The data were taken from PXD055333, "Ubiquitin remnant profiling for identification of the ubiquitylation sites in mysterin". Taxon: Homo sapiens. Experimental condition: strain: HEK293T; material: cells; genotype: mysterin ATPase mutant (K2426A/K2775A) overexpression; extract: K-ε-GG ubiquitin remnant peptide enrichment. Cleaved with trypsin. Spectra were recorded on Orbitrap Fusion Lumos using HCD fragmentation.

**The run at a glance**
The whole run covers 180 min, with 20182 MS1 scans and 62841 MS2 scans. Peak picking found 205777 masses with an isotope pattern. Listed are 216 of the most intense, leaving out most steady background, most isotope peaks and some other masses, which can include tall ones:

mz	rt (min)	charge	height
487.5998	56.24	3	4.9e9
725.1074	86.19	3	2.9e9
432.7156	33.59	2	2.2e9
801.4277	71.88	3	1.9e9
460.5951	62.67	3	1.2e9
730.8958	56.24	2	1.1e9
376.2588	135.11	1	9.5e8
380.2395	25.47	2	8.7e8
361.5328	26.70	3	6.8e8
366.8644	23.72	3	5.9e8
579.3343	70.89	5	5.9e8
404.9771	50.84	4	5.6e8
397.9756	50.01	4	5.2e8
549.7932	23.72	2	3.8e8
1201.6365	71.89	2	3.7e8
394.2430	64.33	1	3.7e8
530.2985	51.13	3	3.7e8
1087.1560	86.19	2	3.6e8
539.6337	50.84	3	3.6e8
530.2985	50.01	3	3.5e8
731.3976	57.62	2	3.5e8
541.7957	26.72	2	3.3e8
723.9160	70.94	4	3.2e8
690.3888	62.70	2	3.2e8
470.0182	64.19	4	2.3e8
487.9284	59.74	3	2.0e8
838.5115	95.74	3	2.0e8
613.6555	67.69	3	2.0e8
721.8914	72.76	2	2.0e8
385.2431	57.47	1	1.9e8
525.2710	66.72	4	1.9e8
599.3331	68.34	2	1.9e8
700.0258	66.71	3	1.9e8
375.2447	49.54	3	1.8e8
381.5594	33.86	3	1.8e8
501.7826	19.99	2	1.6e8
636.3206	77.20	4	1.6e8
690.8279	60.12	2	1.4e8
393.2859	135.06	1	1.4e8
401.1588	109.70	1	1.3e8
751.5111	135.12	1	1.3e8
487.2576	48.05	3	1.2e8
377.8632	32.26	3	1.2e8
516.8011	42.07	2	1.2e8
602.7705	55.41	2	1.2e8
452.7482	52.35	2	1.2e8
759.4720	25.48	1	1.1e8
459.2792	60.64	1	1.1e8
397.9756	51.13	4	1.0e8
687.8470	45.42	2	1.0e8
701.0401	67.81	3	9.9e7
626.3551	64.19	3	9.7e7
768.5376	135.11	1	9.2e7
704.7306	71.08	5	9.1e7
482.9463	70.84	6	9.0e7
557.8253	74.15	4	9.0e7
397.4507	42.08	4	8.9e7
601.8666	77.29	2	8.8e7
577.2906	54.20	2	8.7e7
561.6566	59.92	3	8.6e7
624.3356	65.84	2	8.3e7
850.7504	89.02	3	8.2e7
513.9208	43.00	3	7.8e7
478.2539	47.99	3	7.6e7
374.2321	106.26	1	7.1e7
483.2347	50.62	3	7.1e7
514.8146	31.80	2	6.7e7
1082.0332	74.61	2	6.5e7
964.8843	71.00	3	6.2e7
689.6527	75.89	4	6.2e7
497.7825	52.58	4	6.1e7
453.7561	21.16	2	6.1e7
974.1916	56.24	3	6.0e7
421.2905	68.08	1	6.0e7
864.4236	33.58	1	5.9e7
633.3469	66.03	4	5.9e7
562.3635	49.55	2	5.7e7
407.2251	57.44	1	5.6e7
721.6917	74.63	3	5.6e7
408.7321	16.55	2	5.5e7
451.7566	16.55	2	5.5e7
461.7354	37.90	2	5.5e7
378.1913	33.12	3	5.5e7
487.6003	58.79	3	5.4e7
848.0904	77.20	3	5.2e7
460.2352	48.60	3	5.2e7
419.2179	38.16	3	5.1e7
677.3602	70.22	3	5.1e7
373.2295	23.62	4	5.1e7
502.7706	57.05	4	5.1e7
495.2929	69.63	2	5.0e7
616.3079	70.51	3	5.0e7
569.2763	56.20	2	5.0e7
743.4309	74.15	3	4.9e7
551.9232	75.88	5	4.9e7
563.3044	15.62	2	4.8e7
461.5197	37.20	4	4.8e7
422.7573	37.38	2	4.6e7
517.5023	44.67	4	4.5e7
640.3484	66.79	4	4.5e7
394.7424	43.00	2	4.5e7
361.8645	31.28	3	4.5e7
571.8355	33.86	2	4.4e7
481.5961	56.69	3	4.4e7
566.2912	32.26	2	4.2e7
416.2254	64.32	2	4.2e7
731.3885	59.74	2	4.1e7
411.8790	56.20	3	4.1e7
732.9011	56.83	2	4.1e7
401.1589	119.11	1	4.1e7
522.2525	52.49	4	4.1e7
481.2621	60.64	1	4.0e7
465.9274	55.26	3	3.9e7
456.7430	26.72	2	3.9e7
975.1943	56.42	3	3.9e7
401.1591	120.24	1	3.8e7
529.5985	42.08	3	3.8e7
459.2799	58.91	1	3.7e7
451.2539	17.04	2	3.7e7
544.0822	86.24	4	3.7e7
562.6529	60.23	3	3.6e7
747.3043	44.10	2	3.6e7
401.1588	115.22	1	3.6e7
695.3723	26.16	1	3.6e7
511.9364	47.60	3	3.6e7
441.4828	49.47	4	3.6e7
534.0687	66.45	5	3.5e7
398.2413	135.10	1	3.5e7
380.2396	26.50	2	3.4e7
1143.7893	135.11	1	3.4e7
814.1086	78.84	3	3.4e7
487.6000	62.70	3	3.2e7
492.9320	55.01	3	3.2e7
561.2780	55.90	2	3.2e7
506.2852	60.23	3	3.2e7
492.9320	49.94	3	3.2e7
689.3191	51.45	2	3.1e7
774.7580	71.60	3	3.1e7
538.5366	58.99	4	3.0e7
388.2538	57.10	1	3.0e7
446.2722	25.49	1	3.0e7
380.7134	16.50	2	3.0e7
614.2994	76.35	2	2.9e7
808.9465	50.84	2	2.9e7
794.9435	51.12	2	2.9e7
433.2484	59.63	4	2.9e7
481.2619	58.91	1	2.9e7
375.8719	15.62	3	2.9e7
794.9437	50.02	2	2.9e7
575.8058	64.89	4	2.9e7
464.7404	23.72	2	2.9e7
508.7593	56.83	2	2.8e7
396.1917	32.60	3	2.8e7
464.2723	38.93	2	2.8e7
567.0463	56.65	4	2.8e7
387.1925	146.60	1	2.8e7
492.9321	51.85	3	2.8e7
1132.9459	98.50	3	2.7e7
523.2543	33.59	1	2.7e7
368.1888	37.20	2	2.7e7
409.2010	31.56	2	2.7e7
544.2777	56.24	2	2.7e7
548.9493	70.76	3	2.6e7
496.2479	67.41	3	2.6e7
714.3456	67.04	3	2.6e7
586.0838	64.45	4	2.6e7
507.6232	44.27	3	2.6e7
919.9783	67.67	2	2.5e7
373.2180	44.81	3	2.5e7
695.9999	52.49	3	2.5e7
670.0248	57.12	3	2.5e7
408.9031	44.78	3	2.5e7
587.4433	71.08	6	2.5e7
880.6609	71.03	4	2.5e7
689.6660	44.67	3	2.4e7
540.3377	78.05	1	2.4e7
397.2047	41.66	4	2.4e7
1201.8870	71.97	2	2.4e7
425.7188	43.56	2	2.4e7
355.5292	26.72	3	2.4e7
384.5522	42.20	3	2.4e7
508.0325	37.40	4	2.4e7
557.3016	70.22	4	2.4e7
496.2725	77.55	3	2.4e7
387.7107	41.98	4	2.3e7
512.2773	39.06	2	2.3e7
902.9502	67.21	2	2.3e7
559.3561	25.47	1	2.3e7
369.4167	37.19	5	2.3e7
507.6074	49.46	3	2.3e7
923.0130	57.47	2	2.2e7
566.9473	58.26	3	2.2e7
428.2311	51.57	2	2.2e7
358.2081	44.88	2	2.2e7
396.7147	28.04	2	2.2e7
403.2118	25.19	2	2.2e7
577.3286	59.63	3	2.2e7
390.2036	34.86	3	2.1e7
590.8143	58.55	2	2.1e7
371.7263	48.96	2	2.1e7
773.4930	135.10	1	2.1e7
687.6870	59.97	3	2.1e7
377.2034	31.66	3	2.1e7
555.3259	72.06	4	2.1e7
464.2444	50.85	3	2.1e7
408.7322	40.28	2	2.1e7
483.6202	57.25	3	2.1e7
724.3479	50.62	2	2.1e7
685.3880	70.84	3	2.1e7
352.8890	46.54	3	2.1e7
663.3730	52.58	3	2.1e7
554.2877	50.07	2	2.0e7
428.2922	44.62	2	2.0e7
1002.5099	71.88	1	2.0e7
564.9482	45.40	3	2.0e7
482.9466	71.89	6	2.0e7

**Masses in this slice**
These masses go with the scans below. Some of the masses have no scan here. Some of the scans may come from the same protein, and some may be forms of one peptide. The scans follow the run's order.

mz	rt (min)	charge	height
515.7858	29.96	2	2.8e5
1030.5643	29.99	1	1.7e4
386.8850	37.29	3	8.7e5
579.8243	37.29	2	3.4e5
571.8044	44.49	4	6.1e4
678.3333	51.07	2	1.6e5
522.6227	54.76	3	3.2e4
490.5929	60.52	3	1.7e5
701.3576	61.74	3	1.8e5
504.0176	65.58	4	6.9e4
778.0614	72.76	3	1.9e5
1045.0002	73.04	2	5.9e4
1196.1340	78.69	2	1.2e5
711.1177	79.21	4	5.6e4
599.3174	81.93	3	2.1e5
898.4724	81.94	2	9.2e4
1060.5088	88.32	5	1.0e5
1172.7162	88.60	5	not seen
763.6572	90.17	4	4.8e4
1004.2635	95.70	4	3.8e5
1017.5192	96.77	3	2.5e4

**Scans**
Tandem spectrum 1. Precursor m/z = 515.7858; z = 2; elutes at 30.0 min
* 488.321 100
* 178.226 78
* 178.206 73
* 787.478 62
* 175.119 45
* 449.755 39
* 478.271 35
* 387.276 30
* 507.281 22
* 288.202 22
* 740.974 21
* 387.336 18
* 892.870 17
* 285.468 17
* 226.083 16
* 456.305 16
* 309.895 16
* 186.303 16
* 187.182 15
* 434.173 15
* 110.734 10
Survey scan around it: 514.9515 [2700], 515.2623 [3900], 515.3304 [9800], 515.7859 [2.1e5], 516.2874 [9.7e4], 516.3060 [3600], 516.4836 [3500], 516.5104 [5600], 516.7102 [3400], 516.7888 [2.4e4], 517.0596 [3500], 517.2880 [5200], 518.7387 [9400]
Candidate: ENGK[+114.0429]TVIR (prob. 0.99)
Source protein: Proteasome subunit alpha type-4 (PSMA4, P25789)
Peak assignments: y1 = 175.119, b2-H2O = 226.083, y2 = 288.202, y4 = 488.321, y6 = 787.478

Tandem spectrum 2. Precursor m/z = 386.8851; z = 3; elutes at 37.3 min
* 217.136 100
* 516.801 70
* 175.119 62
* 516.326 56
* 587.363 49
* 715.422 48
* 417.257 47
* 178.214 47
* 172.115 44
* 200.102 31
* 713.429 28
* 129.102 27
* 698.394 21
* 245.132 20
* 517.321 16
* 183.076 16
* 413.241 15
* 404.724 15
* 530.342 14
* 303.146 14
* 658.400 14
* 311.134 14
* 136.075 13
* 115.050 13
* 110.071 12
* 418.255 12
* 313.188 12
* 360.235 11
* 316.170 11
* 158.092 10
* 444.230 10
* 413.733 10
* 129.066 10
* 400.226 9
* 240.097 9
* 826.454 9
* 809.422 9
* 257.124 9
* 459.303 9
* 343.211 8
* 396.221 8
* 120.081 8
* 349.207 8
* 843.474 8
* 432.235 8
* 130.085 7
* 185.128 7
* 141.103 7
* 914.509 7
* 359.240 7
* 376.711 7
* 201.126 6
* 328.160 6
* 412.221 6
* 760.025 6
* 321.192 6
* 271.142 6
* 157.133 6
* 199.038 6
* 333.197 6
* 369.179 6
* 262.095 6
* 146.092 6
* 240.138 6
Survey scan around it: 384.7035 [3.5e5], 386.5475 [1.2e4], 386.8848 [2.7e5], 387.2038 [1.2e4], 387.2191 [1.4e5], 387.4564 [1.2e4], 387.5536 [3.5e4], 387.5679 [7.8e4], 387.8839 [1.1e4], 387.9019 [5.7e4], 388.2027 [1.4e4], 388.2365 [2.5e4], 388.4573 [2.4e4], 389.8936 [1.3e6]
Candidate: MLAQQAVK[+114.0429]R (prob. 0.99)
Source protein: Dolichyl-diphosphooligosaccharide--protein glycosyltransferase subunit 2 (RPN2, P04844)
Peak assignments: internal LA-CO = 157.133, y1-NH3 = 158.092, y1 = 175.119, internal LA = 185.128, internal AQ = 200.102, a2 = 217.136, b2 = 245.132, internal QQ = 257.124, internal LAQ = 313.188, b3 = 316.170, internal AQQ = 328.160, y2-NH3 = 400.226, y6-NH3++ = 413.733, y2 = 417.257, b4 = 444.230, y3 = 516.326, y4 = 587.363, y5-NH3 = 698.394, y5 = 715.422, y6-NH3 = 826.454, y6 = 843.474, y7 = 914.509

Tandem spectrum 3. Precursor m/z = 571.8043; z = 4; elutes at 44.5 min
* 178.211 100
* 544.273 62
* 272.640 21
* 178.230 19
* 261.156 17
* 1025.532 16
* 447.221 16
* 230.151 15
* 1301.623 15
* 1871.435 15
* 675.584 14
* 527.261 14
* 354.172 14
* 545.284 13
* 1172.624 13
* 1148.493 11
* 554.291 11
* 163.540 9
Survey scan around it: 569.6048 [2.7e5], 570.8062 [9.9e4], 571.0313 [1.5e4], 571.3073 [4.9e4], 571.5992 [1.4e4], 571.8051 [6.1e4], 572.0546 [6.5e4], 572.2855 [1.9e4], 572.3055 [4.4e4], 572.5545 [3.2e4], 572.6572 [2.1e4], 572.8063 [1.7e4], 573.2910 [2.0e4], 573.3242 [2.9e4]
Candidate: TKPIPK[+114.0429]K[+114.0429]GTVEGFEPADNK (prob. 0.30); other (prob. 0.70)
Source protein: Signal recognition particle 14 kDa protein (SRP14, P37108), if the peptide is right
Peak assignments: b2 = 230.151, y2 = 261.156, y5++ = 272.640, y4 = 447.221, y5 = 544.273

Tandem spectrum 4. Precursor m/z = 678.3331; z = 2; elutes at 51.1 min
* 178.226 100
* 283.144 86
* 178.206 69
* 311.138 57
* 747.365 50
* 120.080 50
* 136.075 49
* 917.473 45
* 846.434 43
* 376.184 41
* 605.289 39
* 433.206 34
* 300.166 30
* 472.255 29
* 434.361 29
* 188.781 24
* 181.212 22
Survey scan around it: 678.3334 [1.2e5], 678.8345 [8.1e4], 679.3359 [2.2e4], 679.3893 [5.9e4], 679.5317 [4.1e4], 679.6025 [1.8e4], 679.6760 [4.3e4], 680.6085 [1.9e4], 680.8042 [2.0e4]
Candidate: FYQAVAATAGK[+114.0429]D (prob. 0.99)
Source protein: Uncharacterized protein C14orf119 (C14orf119, Q9NWQ9)
Peak assignments: imm. F = 120.080, imm. Y = 136.075, a2 = 283.144, internal GK[+114.0429] = 300.166, b2 = 311.138, y2 = 376.184, y3 = 433.206, internal TAGK[+114.0429] = 472.255, y5 = 605.289, y7 = 747.365, y8 = 846.434, y9 = 917.473

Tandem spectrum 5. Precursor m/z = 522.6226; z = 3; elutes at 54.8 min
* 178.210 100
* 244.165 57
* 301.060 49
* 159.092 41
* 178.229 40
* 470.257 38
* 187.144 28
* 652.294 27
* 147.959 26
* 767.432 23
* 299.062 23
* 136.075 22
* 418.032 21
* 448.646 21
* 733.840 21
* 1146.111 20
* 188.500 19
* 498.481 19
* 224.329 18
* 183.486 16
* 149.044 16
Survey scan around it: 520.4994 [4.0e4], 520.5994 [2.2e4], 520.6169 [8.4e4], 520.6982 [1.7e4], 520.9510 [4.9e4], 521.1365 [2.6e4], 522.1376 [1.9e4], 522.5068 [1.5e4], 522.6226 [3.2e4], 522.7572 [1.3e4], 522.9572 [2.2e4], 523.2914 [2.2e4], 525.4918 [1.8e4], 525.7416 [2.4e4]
Candidate: ITIK[+114.0429]NDPSLPEPK (prob. 0.90)
Source protein: Asparagine--tRNA ligase, cytoplasmic (NARS1, O43776)
Peak assignments: a2 = 187.144, y2 = 244.165, y4 = 470.257, y7 = 767.432

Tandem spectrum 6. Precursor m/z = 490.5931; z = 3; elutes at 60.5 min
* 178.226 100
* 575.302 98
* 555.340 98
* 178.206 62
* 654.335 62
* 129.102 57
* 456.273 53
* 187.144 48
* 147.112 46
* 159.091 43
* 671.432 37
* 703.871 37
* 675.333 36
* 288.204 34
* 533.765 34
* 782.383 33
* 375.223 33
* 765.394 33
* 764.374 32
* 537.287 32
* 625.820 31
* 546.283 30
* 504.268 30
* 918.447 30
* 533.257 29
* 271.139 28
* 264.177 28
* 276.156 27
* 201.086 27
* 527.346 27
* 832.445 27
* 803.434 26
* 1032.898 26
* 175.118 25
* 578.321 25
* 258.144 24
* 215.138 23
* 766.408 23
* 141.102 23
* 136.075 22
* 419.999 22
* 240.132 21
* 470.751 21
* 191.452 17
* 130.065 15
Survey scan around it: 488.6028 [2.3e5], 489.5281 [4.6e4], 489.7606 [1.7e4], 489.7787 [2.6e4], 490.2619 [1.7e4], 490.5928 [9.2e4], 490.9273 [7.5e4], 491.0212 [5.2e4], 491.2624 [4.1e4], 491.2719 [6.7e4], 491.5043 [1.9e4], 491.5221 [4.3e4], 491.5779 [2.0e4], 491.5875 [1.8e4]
Candidate: K[+114.0429]FFTGSLAEVEK (prob. 0.99)
Source protein: E3 ubiquitin-protein ligase TRIM32 (TRIM32, Q13049)
Peak assignments: y1-H2O = 129.102, y1 = 147.112, y2-H2O = 258.144, y2 = 276.156, y3 = 375.223, y4 = 504.268, b3 = 537.287, y5 = 575.302, b6-H2O = 764.374, b6 = 782.383, y8 = 832.445

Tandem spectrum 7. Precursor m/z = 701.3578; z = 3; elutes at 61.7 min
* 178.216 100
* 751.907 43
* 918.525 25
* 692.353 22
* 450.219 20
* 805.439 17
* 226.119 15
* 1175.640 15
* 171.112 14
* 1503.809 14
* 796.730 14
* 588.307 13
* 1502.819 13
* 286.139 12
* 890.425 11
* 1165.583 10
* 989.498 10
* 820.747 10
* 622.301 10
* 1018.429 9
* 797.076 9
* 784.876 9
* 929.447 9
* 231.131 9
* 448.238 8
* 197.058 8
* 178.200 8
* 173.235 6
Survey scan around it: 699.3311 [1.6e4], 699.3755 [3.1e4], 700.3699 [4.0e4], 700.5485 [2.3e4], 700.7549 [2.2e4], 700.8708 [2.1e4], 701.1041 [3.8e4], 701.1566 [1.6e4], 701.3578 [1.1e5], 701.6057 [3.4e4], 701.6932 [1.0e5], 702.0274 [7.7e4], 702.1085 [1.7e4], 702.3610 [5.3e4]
Candidate: GIDANEPTEGSILLK[+114.0429]SSEK (prob. 0.90)
Source protein: Sodium/hydrogen exchanger 9B2 (SLC9B2, Q86UD5)
Peak assignments: b2 = 171.112, b3 = 286.139, y4 = 450.219, y5 = 692.353, y13++ = 751.907, y6 = 805.439, y7 = 918.525, y10 = 1175.640, y13 = 1502.819

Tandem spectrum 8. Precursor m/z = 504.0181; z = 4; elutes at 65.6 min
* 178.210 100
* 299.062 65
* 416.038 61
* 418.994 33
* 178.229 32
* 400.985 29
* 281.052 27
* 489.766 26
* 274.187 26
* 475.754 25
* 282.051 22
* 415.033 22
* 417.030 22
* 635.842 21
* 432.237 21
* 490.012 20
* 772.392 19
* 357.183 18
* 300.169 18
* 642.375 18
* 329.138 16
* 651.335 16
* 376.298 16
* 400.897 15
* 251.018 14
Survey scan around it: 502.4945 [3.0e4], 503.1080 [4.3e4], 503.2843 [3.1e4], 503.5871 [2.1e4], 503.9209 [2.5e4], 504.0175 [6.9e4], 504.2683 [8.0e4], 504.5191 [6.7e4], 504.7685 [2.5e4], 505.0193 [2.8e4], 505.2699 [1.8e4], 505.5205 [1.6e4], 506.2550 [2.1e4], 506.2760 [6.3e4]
Candidate: GGK[+114.0429]IC[+57.0215]LTDHFKPLWAR (prob. 0.90)
Source protein: Ubiquitin-fold modifier-conjugating enzyme 1 (UFC1, Q9Y3C8)
Peak assignments: b3 = 357.183, y3 = 432.237, y15++++ = 489.766, y10++ = 635.842, y5 = 642.375, y12++ = 772.392

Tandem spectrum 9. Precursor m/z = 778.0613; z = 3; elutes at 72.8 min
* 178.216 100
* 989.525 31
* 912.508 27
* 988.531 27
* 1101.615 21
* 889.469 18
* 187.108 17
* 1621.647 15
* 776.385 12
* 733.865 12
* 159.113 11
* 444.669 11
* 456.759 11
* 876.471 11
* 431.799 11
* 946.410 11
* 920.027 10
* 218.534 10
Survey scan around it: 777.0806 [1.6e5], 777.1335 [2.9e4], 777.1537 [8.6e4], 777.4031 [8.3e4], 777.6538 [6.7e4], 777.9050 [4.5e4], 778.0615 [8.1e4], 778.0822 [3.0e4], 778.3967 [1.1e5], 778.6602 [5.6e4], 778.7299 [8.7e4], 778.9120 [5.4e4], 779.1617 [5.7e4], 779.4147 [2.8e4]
Candidate: SVVC[+57.0215]SDVEQQVIVIEEEK[+114.0429]K (prob. 0.85); other (prob. 0.15)
Source protein: Probable ATP-dependent RNA helicase DDX46 (DDX46, Q7L014)
Peak assignments: a2 = 159.113, b2 = 187.108, y5 = 776.385, y6 = 889.469, y7 = 988.531, y8 = 1101.615

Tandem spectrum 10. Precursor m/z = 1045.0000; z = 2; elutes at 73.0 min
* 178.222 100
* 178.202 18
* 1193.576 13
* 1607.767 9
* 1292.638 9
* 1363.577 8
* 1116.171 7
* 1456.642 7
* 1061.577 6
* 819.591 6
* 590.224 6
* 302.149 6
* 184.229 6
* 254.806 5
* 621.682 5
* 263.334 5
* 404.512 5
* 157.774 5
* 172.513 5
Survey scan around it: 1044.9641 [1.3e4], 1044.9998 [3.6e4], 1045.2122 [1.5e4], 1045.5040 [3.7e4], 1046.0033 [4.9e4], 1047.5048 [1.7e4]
Candidate: ATFYGEQVDYYK[+114.0429]SYIK (prob. 0.50); ATFYGEQVDYYKSYIK[+114.0429] (prob. 0.10); other (prob. 0.40)
The doubt is over which residue is modified.
Source protein: Ras GTPase-activating-like protein IQGAP1 (IQGAP1, P46940), if the peptide is right
Peak assignments (first sequence): b3-H2O = 302.149, y8 = 1193.576, y9 = 1292.638

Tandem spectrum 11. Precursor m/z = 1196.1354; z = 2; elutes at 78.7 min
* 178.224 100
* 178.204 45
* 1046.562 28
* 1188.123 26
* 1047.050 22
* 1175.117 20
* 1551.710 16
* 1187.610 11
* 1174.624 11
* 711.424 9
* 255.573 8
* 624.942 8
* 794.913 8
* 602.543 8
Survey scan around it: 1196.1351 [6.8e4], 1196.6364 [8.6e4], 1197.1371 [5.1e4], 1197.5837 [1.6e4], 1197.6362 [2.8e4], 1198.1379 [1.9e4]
Candidate: not identified

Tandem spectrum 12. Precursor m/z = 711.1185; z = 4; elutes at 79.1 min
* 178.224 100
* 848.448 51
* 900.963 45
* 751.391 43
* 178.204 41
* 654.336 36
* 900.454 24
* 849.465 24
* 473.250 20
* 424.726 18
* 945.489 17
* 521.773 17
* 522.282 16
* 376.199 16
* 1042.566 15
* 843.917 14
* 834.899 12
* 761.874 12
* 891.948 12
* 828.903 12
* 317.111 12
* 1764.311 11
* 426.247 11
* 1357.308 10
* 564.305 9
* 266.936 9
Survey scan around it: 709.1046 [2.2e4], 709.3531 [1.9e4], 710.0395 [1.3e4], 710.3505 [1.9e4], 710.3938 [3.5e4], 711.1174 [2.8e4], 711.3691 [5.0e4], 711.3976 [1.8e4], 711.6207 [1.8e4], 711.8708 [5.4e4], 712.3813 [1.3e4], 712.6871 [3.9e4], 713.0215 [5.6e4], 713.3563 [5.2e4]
Candidate: SDNIKPK[+114.0429]SAPWNSFLPPPPPMPGPR (prob. 0.45); SDNIK[+114.0429]PKSAPWNSFLPPPPPMPGPR (prob. 0.45)
The doubt is over which residue is modified.
Source protein: Survival motor neuron protein (SMN1, Q16637)
Peak assignments (first sequence): b3 = 317.111, y7++ = 376.199, y8++ = 424.726, y4 = 426.247, y9++ = 473.250, y10++ = 521.773, y6 = 654.336, y7 = 751.391, b13-NH3++ = 761.874, b14-H2O++ = 834.899, b14++ = 843.917, y8 = 848.448, b15-NH3++ = 891.948, b15++ = 900.454, b15++ M+1 = 900.963, y9 = 945.489, y10 = 1042.566

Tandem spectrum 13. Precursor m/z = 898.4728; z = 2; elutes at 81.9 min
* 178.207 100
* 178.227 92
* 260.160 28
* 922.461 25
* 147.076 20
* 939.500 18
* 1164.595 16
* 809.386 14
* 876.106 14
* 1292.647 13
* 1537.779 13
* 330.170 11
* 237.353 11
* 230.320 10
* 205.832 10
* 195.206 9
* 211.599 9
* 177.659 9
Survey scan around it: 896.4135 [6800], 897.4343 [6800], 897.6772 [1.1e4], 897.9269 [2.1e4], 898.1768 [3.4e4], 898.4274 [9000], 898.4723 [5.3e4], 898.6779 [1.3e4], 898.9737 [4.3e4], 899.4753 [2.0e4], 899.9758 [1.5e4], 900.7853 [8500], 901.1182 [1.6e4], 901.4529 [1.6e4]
Candidate: DTILHDNLK[+114.0429]QLMLQ (prob. 0.99)
Source protein: Guanine nucleotide-binding protein subunit alpha-13 (GNA13, Q14344)
Peak assignments: y1 = 147.076, y2 = 260.160, b3 = 330.170, b7 = 809.386, b8 = 922.461, b9 = 1164.595, b10 = 1292.647

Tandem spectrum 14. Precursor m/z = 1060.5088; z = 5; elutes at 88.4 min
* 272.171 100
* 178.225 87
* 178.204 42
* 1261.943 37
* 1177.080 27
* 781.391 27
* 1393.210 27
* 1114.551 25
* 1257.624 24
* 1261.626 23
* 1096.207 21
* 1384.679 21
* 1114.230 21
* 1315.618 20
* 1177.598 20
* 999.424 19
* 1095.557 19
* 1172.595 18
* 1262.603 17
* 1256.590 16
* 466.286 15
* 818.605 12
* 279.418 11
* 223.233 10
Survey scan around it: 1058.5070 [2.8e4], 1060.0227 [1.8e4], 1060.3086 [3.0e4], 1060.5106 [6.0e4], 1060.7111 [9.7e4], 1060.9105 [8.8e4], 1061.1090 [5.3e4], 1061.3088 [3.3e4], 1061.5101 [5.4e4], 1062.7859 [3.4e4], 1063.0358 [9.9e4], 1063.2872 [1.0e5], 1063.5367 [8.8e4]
Candidate: no peptide assigned

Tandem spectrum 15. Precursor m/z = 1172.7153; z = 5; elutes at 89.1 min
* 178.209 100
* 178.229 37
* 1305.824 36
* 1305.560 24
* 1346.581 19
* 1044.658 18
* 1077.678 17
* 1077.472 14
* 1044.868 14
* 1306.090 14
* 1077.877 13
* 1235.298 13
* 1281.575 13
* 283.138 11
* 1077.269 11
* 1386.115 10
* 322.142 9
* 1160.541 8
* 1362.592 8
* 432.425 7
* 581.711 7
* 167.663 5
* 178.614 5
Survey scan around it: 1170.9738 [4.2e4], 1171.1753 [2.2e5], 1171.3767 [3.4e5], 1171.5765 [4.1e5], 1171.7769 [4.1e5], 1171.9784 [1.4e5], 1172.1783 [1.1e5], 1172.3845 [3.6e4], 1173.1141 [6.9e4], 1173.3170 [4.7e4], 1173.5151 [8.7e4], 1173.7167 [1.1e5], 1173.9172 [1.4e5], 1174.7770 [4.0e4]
Candidate: no peptide assigned

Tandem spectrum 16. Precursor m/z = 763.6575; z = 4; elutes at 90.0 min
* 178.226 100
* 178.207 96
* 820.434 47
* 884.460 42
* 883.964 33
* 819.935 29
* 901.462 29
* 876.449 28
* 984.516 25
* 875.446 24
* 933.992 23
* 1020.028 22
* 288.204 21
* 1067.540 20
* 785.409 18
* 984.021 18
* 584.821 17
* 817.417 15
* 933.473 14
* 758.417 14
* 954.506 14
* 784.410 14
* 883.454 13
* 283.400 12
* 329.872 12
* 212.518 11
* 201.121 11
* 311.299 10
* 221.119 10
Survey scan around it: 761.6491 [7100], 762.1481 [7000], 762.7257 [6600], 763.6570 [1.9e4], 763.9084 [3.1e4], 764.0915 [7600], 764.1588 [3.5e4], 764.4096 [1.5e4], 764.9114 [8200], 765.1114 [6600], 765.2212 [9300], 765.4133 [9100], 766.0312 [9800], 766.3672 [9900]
Candidate: LSK[+114.0429]EETVLATVQALQTASHLSQQADLR (prob. 0.90)
Source protein: Dolichyl-diphosphooligosaccharide--protein glycosyltransferase subunit 2 (RPN2, P04844)
Peak assignments: b2 = 201.121, y2 = 288.204, b10-H2O++ = 584.821, y14++ = 784.410, y7 = 817.417, y15++ = 819.935, y15++ M+1 = 820.434, y16-NH3++ = 875.446, b7-H2O = 883.454, y16++ = 883.964, y16++ M+1 = 884.460, b7 = 901.462, y18++ = 984.021, b18-NH3++ = 984.516

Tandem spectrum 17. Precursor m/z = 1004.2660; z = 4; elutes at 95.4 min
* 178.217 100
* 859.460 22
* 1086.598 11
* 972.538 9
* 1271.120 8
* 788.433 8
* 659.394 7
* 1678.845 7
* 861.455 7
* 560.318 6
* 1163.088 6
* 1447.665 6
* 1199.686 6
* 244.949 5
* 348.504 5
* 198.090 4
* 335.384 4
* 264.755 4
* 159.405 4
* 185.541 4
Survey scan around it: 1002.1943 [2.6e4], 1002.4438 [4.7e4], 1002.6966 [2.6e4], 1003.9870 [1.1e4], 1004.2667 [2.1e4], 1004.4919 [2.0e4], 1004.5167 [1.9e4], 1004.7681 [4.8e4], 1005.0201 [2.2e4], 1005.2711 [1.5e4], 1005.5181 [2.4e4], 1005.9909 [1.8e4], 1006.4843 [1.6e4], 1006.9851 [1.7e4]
Candidate: K[+114.0429]FFTGSLAEVEKSNSQVVEEQSYLLNIAEVQAVSR (prob. 0.30); KFFTGSLAEVEK[+114.0429]SNSQVVEEQSYLLNIAEVQAVSR (prob. 0.30); other (prob. 0.40)
The doubt is over which residue is modified.
Source protein: E3 ubiquitin-protein ligase TRIM32 (TRIM32, Q13049), if the peptide is right
Peak assignments (first sequence): y5 = 560.318, y6 = 659.394, y7 = 788.433, y8 = 859.460, y9 = 972.538, y10 = 1086.598, y11 = 1199.686

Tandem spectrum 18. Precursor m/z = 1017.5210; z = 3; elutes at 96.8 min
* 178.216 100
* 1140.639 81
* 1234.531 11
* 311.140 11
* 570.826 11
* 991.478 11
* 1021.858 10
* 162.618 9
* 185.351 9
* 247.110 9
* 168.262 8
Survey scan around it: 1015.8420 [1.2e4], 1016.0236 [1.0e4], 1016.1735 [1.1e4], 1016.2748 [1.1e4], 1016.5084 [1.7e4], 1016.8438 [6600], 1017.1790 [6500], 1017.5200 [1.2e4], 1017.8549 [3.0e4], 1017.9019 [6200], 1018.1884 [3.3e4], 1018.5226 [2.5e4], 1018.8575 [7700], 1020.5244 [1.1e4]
Candidate: YFLDNLDK[+114.0429]LGEPDYIPSQQDILLAR (prob. 0.60); other (prob. 0.40)
Source protein: Guanine nucleotide-binding protein subunit alpha-13 (GNA13, Q14344), if the peptide is right
Peak assignments: b2 = 311.140, y10++ = 570.826, y10 = 1140.639

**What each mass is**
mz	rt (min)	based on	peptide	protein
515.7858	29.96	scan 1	ENGK[+114.0429]TVIR	PSMA4
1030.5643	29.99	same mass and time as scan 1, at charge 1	ENGK[+114.0429]TVIR	PSMA4
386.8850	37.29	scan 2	MLAQQAVK[+114.0429]R	RPN2
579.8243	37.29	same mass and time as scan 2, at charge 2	MLAQQAVK[+114.0429]R	RPN2
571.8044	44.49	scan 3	TKPIPK[+114.0429]K[+114.0429]GTVEGFEPADNK (only a guess)	SRP14, if the peptide is right
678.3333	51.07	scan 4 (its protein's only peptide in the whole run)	FYQAVAATAGK[+114.0429]D	C14orf119 (rests on one peptide)
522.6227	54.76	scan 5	ITIK[+114.0429]NDPSLPEPK	NARS1
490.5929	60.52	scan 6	K[+114.0429]FFTGSLAEVEK	TRIM32
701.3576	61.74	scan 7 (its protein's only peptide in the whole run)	GIDANEPTEGSILLK[+114.0429]SSEK	SLC9B2 (rests on one peptide)
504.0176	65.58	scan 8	GGK[+114.0429]IC[+57.0215]LTDHFKPLWAR	UFC1
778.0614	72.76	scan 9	SVVC[+57.0215]SDVEQQVIVIEEEK[+114.0429]K	DDX46
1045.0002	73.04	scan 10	ATFYGEQVDYYK[+114.0429]SYIK (uncertain)	IQGAP1, if the peptide is right
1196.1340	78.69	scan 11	unknown	-
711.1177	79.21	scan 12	SDNIKPK[+114.0429]SAPWNSFLPPPPPMPGPR (site uncertain)	SMN1
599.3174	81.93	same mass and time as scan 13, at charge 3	DTILHDNLK[+114.0429]QLMLQ	GNA13
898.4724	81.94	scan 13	DTILHDNLK[+114.0429]QLMLQ	GNA13
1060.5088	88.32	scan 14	unknown	-
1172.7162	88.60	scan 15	unknown	-
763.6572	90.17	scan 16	LSK[+114.0429]EETVLATVQALQTASHLSQQADLR	RPN2
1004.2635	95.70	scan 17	K[+114.0429]FFTGSLAEVEKSNSQVVEEQSYLLNIAEVQAVSR (only a guess)	TRIM32, if the peptide is right
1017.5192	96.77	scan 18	YFLDNLDK[+114.0429]LGEPDYIPSQQDILLAR (uncertain)	GNA13, if the peptide is right

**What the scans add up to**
- Scans 2 and 16: 2 peptides of Dolichyl-diphosphooligosaccharide--protein glycosyltransferase subunit 2 (RPN2, P04844). These scans cover residues 152-178 and 620-628 of its 631 residues.